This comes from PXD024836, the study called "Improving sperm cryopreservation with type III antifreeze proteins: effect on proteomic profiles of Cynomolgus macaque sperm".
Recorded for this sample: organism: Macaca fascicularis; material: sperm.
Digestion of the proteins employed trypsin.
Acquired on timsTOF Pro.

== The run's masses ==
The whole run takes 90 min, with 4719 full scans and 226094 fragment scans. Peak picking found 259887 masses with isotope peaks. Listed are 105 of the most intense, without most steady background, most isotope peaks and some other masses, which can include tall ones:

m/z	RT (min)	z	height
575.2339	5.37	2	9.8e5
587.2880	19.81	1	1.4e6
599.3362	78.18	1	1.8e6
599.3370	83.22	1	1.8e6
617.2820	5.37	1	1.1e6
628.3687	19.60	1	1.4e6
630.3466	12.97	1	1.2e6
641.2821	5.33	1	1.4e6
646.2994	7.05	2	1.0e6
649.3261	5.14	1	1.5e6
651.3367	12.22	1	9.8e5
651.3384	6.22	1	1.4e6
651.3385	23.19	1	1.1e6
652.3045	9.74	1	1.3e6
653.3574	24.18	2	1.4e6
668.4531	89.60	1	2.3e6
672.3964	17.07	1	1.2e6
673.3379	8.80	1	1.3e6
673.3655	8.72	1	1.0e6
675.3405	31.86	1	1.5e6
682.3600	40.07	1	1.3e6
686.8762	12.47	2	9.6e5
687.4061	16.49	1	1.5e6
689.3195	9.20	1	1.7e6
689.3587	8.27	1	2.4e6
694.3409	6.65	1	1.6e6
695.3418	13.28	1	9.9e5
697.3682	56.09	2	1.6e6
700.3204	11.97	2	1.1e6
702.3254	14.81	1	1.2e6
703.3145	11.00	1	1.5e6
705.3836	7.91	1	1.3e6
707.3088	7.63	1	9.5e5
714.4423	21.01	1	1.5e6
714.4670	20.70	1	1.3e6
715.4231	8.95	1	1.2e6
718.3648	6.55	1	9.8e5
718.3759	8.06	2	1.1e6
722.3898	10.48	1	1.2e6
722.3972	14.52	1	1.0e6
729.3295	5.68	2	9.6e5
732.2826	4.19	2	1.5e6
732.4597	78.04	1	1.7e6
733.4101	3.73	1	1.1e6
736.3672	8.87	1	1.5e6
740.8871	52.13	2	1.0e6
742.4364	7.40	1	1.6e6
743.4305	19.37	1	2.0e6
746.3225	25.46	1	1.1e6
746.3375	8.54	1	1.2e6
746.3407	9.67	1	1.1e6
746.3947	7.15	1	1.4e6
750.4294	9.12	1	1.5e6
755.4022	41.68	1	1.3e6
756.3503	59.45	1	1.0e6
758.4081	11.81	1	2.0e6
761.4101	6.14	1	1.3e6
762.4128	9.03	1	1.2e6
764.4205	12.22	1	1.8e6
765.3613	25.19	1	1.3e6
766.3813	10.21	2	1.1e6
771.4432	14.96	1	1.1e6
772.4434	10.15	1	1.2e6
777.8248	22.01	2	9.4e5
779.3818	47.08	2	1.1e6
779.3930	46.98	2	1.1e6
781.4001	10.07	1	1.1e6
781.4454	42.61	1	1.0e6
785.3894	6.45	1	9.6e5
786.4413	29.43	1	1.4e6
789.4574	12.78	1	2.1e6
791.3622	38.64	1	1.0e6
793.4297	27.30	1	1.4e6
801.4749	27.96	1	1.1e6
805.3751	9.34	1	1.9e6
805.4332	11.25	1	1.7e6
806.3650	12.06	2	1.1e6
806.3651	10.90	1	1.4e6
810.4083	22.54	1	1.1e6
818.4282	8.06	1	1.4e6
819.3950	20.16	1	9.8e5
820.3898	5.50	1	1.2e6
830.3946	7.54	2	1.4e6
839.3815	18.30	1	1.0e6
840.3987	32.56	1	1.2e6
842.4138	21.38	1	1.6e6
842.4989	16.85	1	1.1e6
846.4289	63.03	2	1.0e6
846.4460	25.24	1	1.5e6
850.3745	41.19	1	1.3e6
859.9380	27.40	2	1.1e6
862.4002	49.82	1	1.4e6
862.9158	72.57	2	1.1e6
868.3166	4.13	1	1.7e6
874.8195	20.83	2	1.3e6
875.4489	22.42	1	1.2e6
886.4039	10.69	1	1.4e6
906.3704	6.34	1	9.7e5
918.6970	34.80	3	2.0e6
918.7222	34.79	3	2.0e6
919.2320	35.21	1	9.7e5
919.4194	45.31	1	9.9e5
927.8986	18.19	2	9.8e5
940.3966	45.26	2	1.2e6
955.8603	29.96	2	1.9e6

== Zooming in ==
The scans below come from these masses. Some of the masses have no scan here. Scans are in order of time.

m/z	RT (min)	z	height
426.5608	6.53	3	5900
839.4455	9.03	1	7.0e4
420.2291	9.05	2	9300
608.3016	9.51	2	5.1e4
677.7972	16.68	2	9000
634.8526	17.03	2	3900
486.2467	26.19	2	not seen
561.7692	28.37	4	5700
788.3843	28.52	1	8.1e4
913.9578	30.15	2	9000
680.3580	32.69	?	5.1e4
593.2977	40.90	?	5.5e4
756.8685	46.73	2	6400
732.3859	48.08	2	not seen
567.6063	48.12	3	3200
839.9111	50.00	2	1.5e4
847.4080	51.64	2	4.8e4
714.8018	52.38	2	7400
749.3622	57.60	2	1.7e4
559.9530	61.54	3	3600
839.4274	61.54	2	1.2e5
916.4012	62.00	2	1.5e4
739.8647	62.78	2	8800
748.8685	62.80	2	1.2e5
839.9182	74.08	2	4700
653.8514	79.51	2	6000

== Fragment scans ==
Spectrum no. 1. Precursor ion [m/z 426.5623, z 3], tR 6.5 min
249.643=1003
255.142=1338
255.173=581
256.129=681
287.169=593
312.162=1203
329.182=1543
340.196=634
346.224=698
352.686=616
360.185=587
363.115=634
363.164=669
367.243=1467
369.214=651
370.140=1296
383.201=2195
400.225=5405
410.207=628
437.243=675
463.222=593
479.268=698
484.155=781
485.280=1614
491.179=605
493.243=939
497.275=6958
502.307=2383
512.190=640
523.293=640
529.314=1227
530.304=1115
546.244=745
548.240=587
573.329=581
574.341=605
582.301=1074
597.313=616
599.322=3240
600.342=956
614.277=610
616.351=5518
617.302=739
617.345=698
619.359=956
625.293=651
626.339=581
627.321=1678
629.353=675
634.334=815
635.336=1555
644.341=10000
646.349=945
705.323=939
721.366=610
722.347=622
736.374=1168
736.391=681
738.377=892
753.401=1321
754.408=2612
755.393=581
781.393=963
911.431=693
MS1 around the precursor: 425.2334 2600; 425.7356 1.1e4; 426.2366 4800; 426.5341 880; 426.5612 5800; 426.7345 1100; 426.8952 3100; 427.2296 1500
Explained peaks: y2-NH3 at 255.142 | y3-NH3 at 312.162 | b3 at 367.243 | y4-NH3 at 383.201 | y4 at 400.225 | y5 at 497.275 | a4 at 502.307 | b4 at 530.304 | a5 at 616.351 | y6-NH3 at 617.302 | b5-H2O at 626.339 | b5-NH3 at 627.321 | y6 at 634.334 | b5 at 644.341 | int(PLYNHP) at 722.347 | a6 at 753.401 | b6 at 781.393 | y8 at 911.431
Interpretation: RPLYNHPAGPR (0.99)

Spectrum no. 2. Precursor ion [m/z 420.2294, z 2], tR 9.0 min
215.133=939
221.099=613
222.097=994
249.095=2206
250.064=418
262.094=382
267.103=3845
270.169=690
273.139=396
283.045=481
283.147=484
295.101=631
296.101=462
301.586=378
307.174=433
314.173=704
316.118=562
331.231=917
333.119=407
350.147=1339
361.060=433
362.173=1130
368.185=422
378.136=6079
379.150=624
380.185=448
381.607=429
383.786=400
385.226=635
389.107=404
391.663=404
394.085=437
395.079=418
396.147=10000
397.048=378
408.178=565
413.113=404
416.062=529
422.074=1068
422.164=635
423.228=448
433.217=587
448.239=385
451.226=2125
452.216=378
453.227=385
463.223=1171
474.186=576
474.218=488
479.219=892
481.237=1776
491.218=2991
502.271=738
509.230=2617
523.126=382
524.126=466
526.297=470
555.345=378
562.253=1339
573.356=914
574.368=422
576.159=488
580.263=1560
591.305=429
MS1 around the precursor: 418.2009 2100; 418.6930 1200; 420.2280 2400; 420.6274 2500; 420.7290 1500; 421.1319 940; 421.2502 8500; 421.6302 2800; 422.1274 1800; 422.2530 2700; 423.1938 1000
Explained peaks: b2-H2O at 249.095 | b2 at 267.103 | y3 at 331.231 | b3-H2O at 378.136 | b3 at 396.147 | int(HELA) at 451.226 | a4 at 481.237 | b4-H2O at 491.218 | b4 at 509.230 | y5-H2O at 555.345 | b5-H2O at 562.253 | y5 at 573.356 | b5 at 580.263
Interpretation: EHELAIK (0.85)

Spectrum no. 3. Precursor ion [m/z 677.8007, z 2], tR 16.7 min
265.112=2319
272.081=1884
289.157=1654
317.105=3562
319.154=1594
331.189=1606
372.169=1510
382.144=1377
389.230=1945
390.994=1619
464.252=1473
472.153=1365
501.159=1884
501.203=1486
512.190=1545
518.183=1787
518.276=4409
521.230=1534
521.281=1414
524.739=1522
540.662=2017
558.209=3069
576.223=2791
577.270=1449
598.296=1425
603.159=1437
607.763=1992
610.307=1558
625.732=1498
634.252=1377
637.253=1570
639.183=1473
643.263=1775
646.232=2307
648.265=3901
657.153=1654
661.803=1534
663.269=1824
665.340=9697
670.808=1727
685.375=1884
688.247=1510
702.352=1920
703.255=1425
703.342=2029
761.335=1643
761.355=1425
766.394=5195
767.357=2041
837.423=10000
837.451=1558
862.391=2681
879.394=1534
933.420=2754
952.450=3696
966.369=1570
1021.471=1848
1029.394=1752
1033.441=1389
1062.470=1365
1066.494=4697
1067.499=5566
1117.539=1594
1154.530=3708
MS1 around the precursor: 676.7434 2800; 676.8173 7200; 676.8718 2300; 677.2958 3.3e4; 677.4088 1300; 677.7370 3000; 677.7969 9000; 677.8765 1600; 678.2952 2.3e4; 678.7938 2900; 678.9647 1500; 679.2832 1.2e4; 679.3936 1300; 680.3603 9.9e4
Explained peaks: b3-NH3 at 272.081 | int(SND) at 317.105 | y3 at 389.230 | b5-NH3 at 501.159 | b5 at 518.183 | y4 at 518.276 | y9-H2O++ at 524.739 | y10++ at 577.270 | y5 at 665.340 | y6 at 766.394 | y7 at 837.423 | y8 at 952.450 | b9 at 966.369 | y9 at 1066.494 | y9 M+1 at 1067.499
Interpretation: NSSNDATFEIEK (0.99)

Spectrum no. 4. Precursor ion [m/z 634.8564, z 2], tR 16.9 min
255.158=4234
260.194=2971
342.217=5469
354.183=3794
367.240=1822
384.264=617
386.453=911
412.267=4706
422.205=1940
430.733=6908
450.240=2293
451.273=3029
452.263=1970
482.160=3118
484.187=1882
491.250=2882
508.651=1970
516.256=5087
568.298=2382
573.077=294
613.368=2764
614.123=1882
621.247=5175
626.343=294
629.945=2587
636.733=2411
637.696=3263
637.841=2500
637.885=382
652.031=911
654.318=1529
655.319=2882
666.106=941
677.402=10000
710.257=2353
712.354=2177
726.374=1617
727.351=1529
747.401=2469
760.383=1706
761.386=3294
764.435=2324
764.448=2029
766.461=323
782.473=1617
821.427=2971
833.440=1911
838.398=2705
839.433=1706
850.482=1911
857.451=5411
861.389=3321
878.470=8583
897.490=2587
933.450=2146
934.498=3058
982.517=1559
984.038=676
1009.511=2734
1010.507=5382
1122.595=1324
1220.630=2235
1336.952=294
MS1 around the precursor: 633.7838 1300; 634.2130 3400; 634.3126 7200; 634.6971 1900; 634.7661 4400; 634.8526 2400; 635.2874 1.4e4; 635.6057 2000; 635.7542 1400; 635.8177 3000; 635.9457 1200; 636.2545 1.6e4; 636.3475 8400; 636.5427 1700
Explained peaks: y2 at 260.194 | b4 at 412.267 | b9-H2O++ at 430.733 | precursor-NH3++ at 626.343 | b7 at 677.402 | b8-NH3 at 747.401 | y7 at 760.383 | b8 at 764.435 | y8-H2O at 839.433 | a9 at 850.482 | y8 at 857.451 | b9 at 878.470 | b10 at 1009.511 | b11 at 1122.595
Interpretation: RGVVPPASNMLK (0.99)

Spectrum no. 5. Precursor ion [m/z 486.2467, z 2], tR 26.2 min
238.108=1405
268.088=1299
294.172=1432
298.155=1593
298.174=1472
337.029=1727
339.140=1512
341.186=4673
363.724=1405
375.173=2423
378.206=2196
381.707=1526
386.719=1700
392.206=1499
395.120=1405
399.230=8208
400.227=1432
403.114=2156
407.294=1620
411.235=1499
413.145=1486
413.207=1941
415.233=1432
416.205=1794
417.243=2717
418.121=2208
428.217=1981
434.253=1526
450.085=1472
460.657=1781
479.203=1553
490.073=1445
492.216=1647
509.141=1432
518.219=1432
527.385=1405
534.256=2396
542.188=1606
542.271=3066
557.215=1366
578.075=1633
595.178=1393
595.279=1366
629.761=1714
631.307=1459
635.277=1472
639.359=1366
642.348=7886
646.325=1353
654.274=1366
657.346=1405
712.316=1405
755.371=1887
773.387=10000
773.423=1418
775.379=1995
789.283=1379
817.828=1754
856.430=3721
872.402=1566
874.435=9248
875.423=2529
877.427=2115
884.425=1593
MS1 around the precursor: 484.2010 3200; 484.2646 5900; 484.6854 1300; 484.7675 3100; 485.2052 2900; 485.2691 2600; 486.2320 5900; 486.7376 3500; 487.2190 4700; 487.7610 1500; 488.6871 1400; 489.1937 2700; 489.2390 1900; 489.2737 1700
Explained peaks: y3 at 341.186 | y4 at 428.217 | b6 at 631.307 | y6 at 642.348 | y7-H2O at 755.371 | y7 at 773.387 | y8-H2O at 856.430 | y8 at 874.435
Interpretation: PTMTLSHGK (0.99)

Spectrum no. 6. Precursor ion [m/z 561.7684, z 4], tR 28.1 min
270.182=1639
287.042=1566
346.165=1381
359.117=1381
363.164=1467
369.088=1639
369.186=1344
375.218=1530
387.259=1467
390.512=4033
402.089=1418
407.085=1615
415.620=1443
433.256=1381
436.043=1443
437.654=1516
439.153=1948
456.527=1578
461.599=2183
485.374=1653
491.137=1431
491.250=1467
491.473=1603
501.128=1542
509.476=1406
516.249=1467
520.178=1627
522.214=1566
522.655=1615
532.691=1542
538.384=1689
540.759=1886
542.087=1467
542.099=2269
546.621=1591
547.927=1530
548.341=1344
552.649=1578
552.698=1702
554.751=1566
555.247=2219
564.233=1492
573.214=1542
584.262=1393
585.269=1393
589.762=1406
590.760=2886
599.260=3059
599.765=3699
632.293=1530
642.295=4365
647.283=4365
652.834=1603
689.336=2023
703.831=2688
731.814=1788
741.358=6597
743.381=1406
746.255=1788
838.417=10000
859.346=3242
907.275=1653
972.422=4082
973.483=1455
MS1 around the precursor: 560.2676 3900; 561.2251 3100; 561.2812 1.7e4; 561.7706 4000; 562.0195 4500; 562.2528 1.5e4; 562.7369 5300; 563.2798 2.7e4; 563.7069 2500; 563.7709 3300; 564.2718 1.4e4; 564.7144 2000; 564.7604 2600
Explained peaks: nothing assigned
Interpretation: unknown

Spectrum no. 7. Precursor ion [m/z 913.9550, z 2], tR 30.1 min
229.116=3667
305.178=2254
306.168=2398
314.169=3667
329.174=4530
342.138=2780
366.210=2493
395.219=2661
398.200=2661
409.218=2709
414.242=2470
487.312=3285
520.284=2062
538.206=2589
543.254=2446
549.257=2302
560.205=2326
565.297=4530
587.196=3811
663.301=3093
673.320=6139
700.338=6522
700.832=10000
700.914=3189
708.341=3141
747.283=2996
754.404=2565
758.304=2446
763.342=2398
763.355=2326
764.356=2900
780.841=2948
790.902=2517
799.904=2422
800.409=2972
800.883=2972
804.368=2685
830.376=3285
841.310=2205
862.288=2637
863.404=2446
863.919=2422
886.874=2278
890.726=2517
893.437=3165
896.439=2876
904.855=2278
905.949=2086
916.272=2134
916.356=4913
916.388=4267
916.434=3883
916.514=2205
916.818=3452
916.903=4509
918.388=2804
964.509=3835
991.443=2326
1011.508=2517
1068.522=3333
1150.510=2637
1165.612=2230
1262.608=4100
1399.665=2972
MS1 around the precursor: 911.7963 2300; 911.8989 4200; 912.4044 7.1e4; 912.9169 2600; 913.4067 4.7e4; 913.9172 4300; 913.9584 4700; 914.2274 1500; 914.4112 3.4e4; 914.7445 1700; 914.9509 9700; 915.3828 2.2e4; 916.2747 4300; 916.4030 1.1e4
Explained peaks: y3 at 305.178 | b4 at 329.174 | b6 at 565.297 | y13++ at 700.338 | y8 at 863.404 | b10 at 964.509 | y12 at 1262.608 | y13 at 1399.665
Interpretation: GTAVVHGTIQTVNEDTGK (0.70)

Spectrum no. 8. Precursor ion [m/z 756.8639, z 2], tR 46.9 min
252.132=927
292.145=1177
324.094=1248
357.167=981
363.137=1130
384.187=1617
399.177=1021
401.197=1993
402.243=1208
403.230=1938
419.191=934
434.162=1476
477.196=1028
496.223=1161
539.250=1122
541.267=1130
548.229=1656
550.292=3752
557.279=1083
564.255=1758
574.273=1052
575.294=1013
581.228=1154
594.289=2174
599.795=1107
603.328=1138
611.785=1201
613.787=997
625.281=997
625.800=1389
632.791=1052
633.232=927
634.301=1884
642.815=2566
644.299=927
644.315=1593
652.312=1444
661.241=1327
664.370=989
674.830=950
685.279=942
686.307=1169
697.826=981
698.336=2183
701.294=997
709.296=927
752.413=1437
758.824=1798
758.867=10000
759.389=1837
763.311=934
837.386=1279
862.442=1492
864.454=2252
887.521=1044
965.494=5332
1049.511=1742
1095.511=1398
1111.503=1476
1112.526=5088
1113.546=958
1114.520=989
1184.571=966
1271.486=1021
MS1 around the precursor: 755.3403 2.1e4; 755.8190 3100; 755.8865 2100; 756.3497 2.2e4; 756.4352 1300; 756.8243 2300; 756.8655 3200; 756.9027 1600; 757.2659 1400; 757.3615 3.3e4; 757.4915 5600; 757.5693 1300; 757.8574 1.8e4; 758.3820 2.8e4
Explained peaks: b4 at 401.197 | y3 at 403.230 | int(AM[Oxidation]TN) at 434.162 | b5 at 548.229 | y4 at 550.292 | y11-NH3++ at 634.301 | y11++ at 642.815 | b7 at 763.311 | y7 at 864.454 | y8 at 965.494 | y9-NH3 at 1095.511 | y9 at 1112.526
Interpretation: DITAM[Oxidation]TNSLFIDR (0.99)

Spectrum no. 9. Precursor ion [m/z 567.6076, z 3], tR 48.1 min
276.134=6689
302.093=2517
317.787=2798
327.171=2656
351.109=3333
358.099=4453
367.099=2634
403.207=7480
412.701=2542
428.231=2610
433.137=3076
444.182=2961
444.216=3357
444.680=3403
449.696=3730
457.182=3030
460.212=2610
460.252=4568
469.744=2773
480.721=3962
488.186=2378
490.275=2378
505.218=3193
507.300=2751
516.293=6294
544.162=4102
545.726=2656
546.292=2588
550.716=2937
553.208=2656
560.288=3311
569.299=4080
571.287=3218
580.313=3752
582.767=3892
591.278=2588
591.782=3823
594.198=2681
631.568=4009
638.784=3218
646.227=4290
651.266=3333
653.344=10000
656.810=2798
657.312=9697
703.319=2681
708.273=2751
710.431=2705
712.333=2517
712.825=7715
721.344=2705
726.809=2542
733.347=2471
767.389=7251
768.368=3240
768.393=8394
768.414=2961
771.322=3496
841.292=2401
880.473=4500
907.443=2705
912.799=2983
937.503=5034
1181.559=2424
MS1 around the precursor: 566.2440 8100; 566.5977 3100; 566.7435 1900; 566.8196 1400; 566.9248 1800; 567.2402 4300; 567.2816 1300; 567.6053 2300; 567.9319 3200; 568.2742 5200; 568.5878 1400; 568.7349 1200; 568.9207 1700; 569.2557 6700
Explained peaks: int(DEG) at 302.093 | y5++ at 327.171 | y3 at 403.207 | int(MDEG) at 433.137 | y4 at 516.293 | y10-NH3++ at 582.767 | y10++ at 591.278 | y5 at 653.344 | y11++ at 656.810 | y12-NH3++ at 712.333 | y6 at 767.389 | y7 at 880.473 | y8 at 937.503 | y10 at 1181.559
Interpretation: IFQMDEGLNHIMPR (0.99)

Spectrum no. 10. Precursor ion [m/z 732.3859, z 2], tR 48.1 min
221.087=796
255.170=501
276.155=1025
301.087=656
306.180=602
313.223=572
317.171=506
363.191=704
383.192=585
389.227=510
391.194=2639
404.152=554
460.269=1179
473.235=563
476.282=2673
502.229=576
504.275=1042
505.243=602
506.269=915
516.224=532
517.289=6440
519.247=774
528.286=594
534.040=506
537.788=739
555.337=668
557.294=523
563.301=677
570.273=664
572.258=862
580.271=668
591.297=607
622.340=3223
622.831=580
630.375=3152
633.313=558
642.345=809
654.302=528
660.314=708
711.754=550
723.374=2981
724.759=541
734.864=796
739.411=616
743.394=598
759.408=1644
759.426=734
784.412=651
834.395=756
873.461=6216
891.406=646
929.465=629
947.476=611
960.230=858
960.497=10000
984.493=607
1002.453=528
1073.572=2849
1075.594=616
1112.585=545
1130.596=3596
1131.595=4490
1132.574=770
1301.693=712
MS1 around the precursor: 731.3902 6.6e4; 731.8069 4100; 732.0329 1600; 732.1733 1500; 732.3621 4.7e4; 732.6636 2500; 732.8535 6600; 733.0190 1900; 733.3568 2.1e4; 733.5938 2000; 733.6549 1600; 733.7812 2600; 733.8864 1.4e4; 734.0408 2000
Explained peaks: b2 at 221.087 | y2 at 276.155 | a3 at 306.180 | b4 at 391.194 | y4 at 460.269 | a5 at 476.282 | b5 at 504.275 | y5 at 517.289 | y10-H2O++ at 528.286 | y11-NH3++ at 557.294 | b6 at 591.297 | y12++ at 622.340 | y6 at 630.375 | y13-NH3++ at 642.345 | precursor-H2O++ at 723.374 | y7 at 759.426 | b8 at 834.395 | y8 at 873.461 | b9-H2O at 929.465 | b9 at 947.476 | y9 at 960.497 | y10 at 1073.572 | y11-H2O at 1112.585 | y11 at 1130.596 | y11 M+1 at 1131.595
Interpretation: YGLGLSNEIGAIEK (0.99)

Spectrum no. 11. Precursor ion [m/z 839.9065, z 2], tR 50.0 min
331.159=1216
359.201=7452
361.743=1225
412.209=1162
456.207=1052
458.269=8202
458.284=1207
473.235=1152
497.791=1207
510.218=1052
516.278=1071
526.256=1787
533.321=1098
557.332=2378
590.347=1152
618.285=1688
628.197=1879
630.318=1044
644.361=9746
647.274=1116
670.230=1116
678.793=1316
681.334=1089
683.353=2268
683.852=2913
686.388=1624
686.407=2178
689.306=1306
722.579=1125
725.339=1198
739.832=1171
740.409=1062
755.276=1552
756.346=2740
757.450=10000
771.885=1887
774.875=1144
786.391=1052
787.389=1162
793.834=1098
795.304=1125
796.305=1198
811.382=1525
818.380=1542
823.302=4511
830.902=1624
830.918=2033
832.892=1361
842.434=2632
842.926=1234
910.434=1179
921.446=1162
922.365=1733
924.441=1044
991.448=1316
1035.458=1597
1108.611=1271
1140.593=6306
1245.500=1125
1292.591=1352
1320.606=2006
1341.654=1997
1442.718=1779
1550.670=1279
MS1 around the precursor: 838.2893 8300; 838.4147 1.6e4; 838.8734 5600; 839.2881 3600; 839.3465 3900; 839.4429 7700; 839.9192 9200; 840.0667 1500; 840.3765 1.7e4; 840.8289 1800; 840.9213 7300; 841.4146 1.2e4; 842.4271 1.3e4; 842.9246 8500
Explained peaks: y3 at 359.201 | y4 at 458.269 | y5 at 557.332 | y6 at 644.361 | y13++ at 683.353 | y13++ M+1 at 683.852 | y7 at 757.450 | a8 at 795.304 | b8 at 823.302 | precursor-H2O++ at 830.902 | b9 at 922.365 | b10 at 1035.458 | y10 at 1108.611 | b13 at 1320.606
Interpretation: C[Pyro-carbamidomethyl]GLAGEDHVLSVVPSR (0.70)

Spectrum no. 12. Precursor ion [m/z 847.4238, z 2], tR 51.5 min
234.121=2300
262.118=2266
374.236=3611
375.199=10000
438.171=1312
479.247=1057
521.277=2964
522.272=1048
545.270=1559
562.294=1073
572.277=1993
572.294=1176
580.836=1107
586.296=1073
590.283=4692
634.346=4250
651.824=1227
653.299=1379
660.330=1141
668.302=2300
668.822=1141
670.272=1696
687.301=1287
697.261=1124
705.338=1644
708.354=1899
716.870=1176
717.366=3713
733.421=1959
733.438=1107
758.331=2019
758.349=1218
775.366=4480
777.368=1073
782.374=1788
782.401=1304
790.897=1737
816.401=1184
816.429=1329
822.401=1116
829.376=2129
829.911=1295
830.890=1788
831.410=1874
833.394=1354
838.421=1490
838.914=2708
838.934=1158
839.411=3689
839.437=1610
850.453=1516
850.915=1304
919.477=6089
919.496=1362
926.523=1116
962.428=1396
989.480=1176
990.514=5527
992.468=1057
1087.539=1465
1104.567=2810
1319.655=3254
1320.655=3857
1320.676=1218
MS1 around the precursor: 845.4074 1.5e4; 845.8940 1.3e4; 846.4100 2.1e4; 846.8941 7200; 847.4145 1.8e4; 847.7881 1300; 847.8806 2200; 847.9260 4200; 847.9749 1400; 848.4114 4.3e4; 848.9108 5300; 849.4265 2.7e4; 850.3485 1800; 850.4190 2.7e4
Explained peaks: a2 at 234.121 | b2 at 262.118 | y4 at 374.236 | b3 at 375.199 | y5 at 521.277 | a5 at 562.294 | b5-H2O at 572.277 | b5 at 590.283 | y6 at 634.346 | y13-NH3++ at 651.824 | y13++ at 660.330 | b6-NH3 at 687.301 | y14-NH3++ at 708.354 | y14++ at 716.870 | y7 at 733.421 | b7-NH3 at 758.349 | b7 at 775.366 | b8-NH3 at 829.376 | y8-NH3 at 831.410 | precursor-H2O++ at 838.421 | precursor-NH3++ at 838.914 | precursor-NH3++ M+1 at 839.411 | y9 at 919.496 | y10-CH4SO at 926.523 | y10 at 990.514 | y11-NH3 at 1087.539 | y11 at 1104.567 | y13 at 1319.655 | y13 M+1 at 1320.655
Interpretation: NFINTNAADVIM[Oxidation]GVAK (0.99)

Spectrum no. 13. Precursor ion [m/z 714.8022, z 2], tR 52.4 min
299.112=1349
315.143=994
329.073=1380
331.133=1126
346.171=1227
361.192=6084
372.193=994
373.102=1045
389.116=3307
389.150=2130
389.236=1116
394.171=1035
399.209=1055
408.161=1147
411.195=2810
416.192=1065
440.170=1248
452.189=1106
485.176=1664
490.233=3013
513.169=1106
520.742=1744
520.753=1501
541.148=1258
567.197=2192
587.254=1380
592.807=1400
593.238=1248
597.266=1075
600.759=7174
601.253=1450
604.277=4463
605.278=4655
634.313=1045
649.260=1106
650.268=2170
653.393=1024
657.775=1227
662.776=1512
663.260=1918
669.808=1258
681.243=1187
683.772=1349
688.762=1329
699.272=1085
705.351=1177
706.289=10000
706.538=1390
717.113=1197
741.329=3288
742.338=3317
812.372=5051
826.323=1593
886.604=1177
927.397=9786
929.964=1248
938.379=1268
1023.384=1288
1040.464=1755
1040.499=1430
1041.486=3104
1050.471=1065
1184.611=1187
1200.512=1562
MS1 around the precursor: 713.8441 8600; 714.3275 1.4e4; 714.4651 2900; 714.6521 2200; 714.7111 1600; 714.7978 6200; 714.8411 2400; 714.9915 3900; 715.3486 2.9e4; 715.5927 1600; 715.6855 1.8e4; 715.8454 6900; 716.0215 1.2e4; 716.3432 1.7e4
Explained peaks: y2 at 361.192 | b3 at 389.116 | b4-NH3 at 485.176 | y3 at 490.233 | y8++ at 520.753 | y4-NH3 at 587.254 | y9++ at 600.759 | y4 at 604.277 | y10-NH3++ at 649.260 | y10++ at 657.775 | precursor-NH3++ at 706.289 | y5 at 741.329 | y6 at 812.372 | y7 at 927.397 | y8 at 1040.499 | y9 at 1200.512
Interpretation: NNC[Carbamidomethyl]LDAHNEWR (0.99)

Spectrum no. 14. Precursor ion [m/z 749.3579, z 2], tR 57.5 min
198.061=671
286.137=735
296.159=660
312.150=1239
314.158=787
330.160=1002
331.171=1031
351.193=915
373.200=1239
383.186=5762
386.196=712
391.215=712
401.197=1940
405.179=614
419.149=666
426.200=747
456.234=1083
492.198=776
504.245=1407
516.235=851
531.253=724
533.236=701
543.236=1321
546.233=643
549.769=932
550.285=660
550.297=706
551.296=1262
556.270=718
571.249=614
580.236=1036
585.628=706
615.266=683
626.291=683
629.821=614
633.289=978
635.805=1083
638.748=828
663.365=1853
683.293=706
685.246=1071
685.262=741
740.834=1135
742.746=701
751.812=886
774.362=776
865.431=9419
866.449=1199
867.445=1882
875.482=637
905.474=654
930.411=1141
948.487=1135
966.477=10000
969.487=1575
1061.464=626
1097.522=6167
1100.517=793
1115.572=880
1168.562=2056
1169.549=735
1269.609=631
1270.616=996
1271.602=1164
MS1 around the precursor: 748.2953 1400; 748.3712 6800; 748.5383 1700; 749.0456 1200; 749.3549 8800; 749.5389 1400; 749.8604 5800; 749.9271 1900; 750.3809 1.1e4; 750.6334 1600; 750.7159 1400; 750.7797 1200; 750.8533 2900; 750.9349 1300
Against scan 8, this peptide measures about 15.01 Da lighter. The peaks in common include scan 8's b4 and y4. Moved by the same mass: scan 8's y9 to 1097.522.
Explained peaks: b3-H2O at 312.150 | b3 at 330.160 | b4-H2O at 383.186 | y3-NH3 at 386.196 | b4 at 401.197 | int(TAMT) at 405.179 | y4 at 550.297 | b6-H2O at 615.266 | y11-H2O++ at 626.291 | b6 at 633.289 | y5 at 663.365 | precursor-NH3++ at 740.834 | y7 at 865.431 | b9-H2O at 930.411 | y8-H2O at 948.487 | y8 at 966.477 | y9 at 1097.522 | y10 at 1168.562 | y11 at 1269.609
Interpretation: DITAMTN[Deamidated]SLFIDR (0.95)

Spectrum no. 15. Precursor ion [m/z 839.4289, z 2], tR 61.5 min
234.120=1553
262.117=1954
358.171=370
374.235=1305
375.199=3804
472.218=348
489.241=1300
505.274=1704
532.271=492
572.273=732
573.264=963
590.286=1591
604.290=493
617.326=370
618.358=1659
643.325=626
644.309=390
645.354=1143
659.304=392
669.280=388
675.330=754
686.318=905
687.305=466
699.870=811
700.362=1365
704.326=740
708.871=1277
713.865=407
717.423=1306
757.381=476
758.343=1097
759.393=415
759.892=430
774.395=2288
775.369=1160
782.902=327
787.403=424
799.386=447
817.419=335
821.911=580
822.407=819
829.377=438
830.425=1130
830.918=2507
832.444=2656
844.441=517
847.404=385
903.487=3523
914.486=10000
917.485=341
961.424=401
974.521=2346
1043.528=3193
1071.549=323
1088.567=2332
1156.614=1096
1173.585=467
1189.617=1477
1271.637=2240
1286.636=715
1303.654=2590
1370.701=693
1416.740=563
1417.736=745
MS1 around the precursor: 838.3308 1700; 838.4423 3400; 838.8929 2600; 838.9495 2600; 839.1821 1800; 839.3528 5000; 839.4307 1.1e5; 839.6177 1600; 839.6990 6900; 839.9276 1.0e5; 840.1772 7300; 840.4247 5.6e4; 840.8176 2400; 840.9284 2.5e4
Relative to scan 12, this peptide measures about 15.99 Da lighter. Recurring here: scan 12's b2, b3, b5, b7 and y4. Shifted by that mass: scan 12's y6 to 618.358, y7 to 717.423, y9 to 903.487, y10 to 974.521, y11 to 1088.567.
Explained peaks: a2 at 234.120 | b2 at 262.117 | b3-NH3 at 358.171 | y4 at 374.235 | b3 at 375.199 | b4-NH3 at 472.218 | b4 at 489.241 | y5 at 505.274 | b5-H2O at 572.273 | b5-NH3 at 573.264 | b5 at 590.286 | y6 at 618.358 | y13-H2O++ at 643.325 | b6-H2O at 686.318 | b6-NH3 at 687.305 | y14-H2O++ at 699.870 | y14-NH3++ at 700.362 | b6 at 704.326 | y14++ at 708.871 | y7 at 717.423 | b7-NH3 at 758.343 | b7 at 775.369 | b8-NH3 at 829.377 | precursor-H2O++ at 830.425 | precursor-NH3++ at 830.918 | y8 at 832.444 | y9 at 903.487 | b9 at 961.424 | y10 at 974.521 | y11-NH3 at 1071.549 | y11 at 1088.567 | b11 at 1173.585 | y12 at 1189.617 | y13-NH3 at 1286.636 | y13 at 1303.654 | y14 at 1416.740 | y14 M+1 at 1417.736
Interpretation: NFINTNAADVIMGVAK (0.99)

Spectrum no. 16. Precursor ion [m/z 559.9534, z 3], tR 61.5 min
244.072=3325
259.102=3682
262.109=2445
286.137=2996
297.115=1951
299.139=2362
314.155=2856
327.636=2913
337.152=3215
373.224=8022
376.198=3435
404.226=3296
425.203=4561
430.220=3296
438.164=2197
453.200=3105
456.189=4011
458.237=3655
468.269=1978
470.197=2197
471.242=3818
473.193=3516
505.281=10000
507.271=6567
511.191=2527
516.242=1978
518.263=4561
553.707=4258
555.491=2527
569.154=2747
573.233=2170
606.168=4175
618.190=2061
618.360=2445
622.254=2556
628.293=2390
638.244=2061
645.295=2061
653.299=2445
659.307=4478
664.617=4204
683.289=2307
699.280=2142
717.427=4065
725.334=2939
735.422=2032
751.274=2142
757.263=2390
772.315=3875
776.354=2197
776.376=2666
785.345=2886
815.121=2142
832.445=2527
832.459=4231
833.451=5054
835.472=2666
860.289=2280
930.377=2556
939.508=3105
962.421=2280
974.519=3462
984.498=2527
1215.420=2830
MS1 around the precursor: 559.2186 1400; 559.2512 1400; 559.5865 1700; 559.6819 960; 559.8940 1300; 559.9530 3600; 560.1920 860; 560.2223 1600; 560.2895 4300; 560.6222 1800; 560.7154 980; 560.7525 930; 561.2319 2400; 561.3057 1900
Same neutral mass as scan 15, at another charge and at about the same time. Recurring here: that scan's y5, y6, y7, y8 and y10.
Explained peaks: b4-H2O at 471.242 | y5 at 505.281 | y6 at 618.360 | y7 at 717.427 | y8 at 832.459 | y10 at 974.519
Interpretation: NFINTNAADVIMGVAK (0.90)

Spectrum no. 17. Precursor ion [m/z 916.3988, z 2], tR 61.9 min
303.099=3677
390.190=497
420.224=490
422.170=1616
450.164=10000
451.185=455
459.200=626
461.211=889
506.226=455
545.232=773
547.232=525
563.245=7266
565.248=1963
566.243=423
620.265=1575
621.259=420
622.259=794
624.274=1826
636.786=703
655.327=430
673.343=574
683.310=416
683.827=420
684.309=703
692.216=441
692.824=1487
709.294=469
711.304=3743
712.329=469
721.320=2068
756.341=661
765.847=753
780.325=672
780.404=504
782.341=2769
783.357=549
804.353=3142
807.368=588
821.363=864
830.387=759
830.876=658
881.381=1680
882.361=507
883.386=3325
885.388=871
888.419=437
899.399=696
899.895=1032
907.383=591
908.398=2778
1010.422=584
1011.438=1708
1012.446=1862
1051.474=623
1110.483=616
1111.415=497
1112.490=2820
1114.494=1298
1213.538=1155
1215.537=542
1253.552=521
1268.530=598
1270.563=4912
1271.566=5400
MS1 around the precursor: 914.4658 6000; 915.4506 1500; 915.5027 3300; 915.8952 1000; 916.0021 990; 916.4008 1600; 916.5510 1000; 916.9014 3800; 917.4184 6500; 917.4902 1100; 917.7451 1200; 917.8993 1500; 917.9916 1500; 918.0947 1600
Explained peaks: y5-H2O at 545.232 | y5 at 563.245 | b5 at 711.304 | b6-NH3 at 807.368 | y8 at 907.383 | b7-NH3 at 908.398
Interpretation: C[Carbamidomethyl]KQM[Oxidation]FLTQTDTGDDR (0.30)

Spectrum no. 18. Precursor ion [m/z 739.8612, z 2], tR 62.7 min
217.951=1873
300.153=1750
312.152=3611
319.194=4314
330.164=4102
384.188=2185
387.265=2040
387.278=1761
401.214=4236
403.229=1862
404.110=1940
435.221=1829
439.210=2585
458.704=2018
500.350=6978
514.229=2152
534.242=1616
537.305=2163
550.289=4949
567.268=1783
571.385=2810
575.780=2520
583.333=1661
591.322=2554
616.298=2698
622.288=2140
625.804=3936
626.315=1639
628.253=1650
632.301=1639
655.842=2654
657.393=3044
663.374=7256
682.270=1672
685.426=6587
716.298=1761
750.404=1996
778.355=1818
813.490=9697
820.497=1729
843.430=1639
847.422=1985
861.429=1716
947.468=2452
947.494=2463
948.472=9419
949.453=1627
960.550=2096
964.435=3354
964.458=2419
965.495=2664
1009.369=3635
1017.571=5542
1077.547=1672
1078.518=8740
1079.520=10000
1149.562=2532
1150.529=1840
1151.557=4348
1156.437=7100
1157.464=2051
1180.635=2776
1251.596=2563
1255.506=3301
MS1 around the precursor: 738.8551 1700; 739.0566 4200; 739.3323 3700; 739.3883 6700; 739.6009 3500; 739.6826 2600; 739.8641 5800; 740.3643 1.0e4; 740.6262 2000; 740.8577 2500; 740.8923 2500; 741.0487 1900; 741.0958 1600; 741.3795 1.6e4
Against scan 14, the neutral mass is about 18.99 Da lighter. The peaks in common include scan 14's b3, y4 and y5. Shifted by that mass: scan 14's y8 to 947.494, y9 to 1078.518, y10 to 1149.562.
Explained peaks: b3-H2O at 312.152 | b3 at 330.164 | y3 at 403.229 | b5-H2O at 514.229 | y4 at 550.289 | y11++ at 625.804 | y5 at 663.374 | y6 at 750.404 | y7-NH3 at 847.422 | y8 at 947.494 | y9 at 1078.518 | y9 M+1 at 1079.520 | y10 at 1149.562
Interpretation: DITAMT[Dehydrated]NSLFIDR (0.55)

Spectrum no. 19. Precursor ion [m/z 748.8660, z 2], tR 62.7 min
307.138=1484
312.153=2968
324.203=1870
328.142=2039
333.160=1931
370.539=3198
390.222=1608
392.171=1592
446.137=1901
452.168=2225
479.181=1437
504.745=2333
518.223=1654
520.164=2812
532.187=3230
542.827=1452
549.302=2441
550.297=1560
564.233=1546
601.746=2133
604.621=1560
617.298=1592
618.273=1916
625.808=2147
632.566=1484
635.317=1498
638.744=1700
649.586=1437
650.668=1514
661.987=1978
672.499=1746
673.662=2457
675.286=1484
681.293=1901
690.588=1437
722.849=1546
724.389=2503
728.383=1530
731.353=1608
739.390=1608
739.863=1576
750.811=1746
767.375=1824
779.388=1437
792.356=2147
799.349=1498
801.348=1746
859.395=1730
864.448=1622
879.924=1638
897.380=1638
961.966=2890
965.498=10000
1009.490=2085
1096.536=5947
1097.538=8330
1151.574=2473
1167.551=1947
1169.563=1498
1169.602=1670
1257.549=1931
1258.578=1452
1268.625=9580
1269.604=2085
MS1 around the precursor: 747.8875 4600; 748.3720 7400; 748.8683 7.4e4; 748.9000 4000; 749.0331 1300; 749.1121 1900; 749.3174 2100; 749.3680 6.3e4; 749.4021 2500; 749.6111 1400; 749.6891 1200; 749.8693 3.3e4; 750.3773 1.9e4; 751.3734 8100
Against scan 14, this peptide measures about 0.98 Da lighter. The peaks in common include scan 14's y4. Shifted by that mass: scan 14's y7 to 864.448, y8 to 965.498, y9 to 1096.536, y11 to 1268.625.
Explained peaks: b3-H2O at 312.153 | y4 at 550.297 | y11-H2O++ at 625.808 | precursor-H2O++ at 739.863 | y7 at 864.448 | y8 at 965.498 | y9 at 1096.536 | y11 at 1268.625
Interpretation: DITAMTNSLFIDR (0.90)

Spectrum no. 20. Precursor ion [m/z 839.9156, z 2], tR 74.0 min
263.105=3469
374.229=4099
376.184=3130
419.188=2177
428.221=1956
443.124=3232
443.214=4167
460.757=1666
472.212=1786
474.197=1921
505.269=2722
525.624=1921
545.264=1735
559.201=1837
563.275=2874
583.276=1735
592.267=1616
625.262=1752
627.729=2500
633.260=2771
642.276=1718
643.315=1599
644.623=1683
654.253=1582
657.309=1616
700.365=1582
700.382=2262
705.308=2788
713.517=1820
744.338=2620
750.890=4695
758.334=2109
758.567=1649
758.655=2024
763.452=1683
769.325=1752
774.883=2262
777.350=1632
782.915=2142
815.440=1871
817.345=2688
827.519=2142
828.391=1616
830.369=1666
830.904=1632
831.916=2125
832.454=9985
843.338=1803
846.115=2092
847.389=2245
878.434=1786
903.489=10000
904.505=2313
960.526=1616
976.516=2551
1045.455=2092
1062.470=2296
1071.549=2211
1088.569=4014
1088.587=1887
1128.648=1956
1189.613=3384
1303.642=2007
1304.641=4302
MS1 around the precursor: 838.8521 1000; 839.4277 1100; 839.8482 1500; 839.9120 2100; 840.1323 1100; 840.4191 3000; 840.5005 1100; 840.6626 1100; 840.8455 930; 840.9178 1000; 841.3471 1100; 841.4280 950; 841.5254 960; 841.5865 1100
Against scan 15, the neutral mass is about 0.97 Da heavier. Recurring here: scan 15's y8, y9, y11, y12 and y13. Shifted by that mass: scan 15's b6 to 705.308.
Explained peaks: b2 at 263.105 | b3 at 376.184 | b4-H2O at 472.212 | y14-NH3++ at 700.365 | b6 at 705.308 | b7-H2O at 758.334 | b8-NH3 at 830.369 | y8 at 832.454 | b8 at 847.389 | y9 at 903.489 | y11-NH3 at 1071.549 | y11 at 1088.569 | y12 at 1189.613 | y13 at 1303.642
Interpretation: N[Deamidated]FINTNAADVIMGVAK (0.60); alternatively NFIN[Deamidated]TNAADVIMGVAK (0.25)

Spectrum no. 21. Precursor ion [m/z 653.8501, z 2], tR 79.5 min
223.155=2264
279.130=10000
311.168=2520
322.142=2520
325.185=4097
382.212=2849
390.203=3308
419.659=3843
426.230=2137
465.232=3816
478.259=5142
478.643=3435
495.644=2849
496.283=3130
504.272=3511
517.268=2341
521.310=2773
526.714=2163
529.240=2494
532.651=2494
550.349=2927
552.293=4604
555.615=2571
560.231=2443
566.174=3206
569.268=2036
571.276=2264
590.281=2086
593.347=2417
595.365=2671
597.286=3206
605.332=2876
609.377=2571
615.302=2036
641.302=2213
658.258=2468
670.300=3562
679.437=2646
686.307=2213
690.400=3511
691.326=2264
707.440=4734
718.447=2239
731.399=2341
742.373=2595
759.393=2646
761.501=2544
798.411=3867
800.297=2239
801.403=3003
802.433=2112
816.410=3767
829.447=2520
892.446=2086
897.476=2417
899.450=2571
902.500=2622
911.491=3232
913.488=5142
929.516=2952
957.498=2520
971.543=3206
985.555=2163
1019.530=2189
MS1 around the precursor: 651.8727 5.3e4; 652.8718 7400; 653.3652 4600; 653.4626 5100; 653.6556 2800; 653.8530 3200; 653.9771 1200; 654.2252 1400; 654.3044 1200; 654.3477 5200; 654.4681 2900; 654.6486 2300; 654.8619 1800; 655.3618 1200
Explained peaks: y2 at 279.130 | b3 at 322.142 | a7 at 731.399 | b7-NH3 at 742.373 | b7 at 759.393 | b8-H2O at 798.411 | b8 at 816.410 | b9-H2O at 911.491 | b9 at 929.516 | y9 at 985.555
Interpretation: GYTPNLLGIVPY (0.50)

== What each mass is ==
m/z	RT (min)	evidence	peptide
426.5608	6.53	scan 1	RPLYNHPAGPR
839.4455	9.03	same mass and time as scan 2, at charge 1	EHELAIK
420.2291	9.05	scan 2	EHELAIK
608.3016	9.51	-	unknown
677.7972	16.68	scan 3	NSSNDATFEIEK
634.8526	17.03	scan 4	RGVVPPASNMLK
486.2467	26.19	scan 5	PTMTLSHGK
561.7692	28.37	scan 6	unknown
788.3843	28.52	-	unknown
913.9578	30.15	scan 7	GTAVVHGTIQTVNEDTGK (uncertain)
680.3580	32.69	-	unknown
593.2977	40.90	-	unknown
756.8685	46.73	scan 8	DITAM[Oxidation]TNSLFIDR
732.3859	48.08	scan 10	YGLGLSNEIGAIEK
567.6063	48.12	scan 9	IFQMDEGLNHIMPR
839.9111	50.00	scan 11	C[Pyro-carbamidomethyl]GLAGEDHVLSVVPSR (uncertain)
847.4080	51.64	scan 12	NFINTNAADVIM[Oxidation]GVAK
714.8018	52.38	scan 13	NNC[Carbamidomethyl]LDAHNEWR
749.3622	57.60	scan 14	DITAMTN[Deamidated]SLFIDR
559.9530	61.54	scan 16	NFINTNAADVIMGVAK
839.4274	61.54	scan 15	NFINTNAADVIMGVAK
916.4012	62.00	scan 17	C[Carbamidomethyl]KQM[Oxidation]FLTQTDTGDDR (only a guess)
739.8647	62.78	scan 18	DITAMT[Dehydrated]NSLFIDR (uncertain)
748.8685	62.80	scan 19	DITAMTNSLFIDR
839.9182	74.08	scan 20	N[Deamidated]FINTNAADVIMGVAK (site uncertain)
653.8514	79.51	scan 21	GYTPNLLGIVPY (uncertain)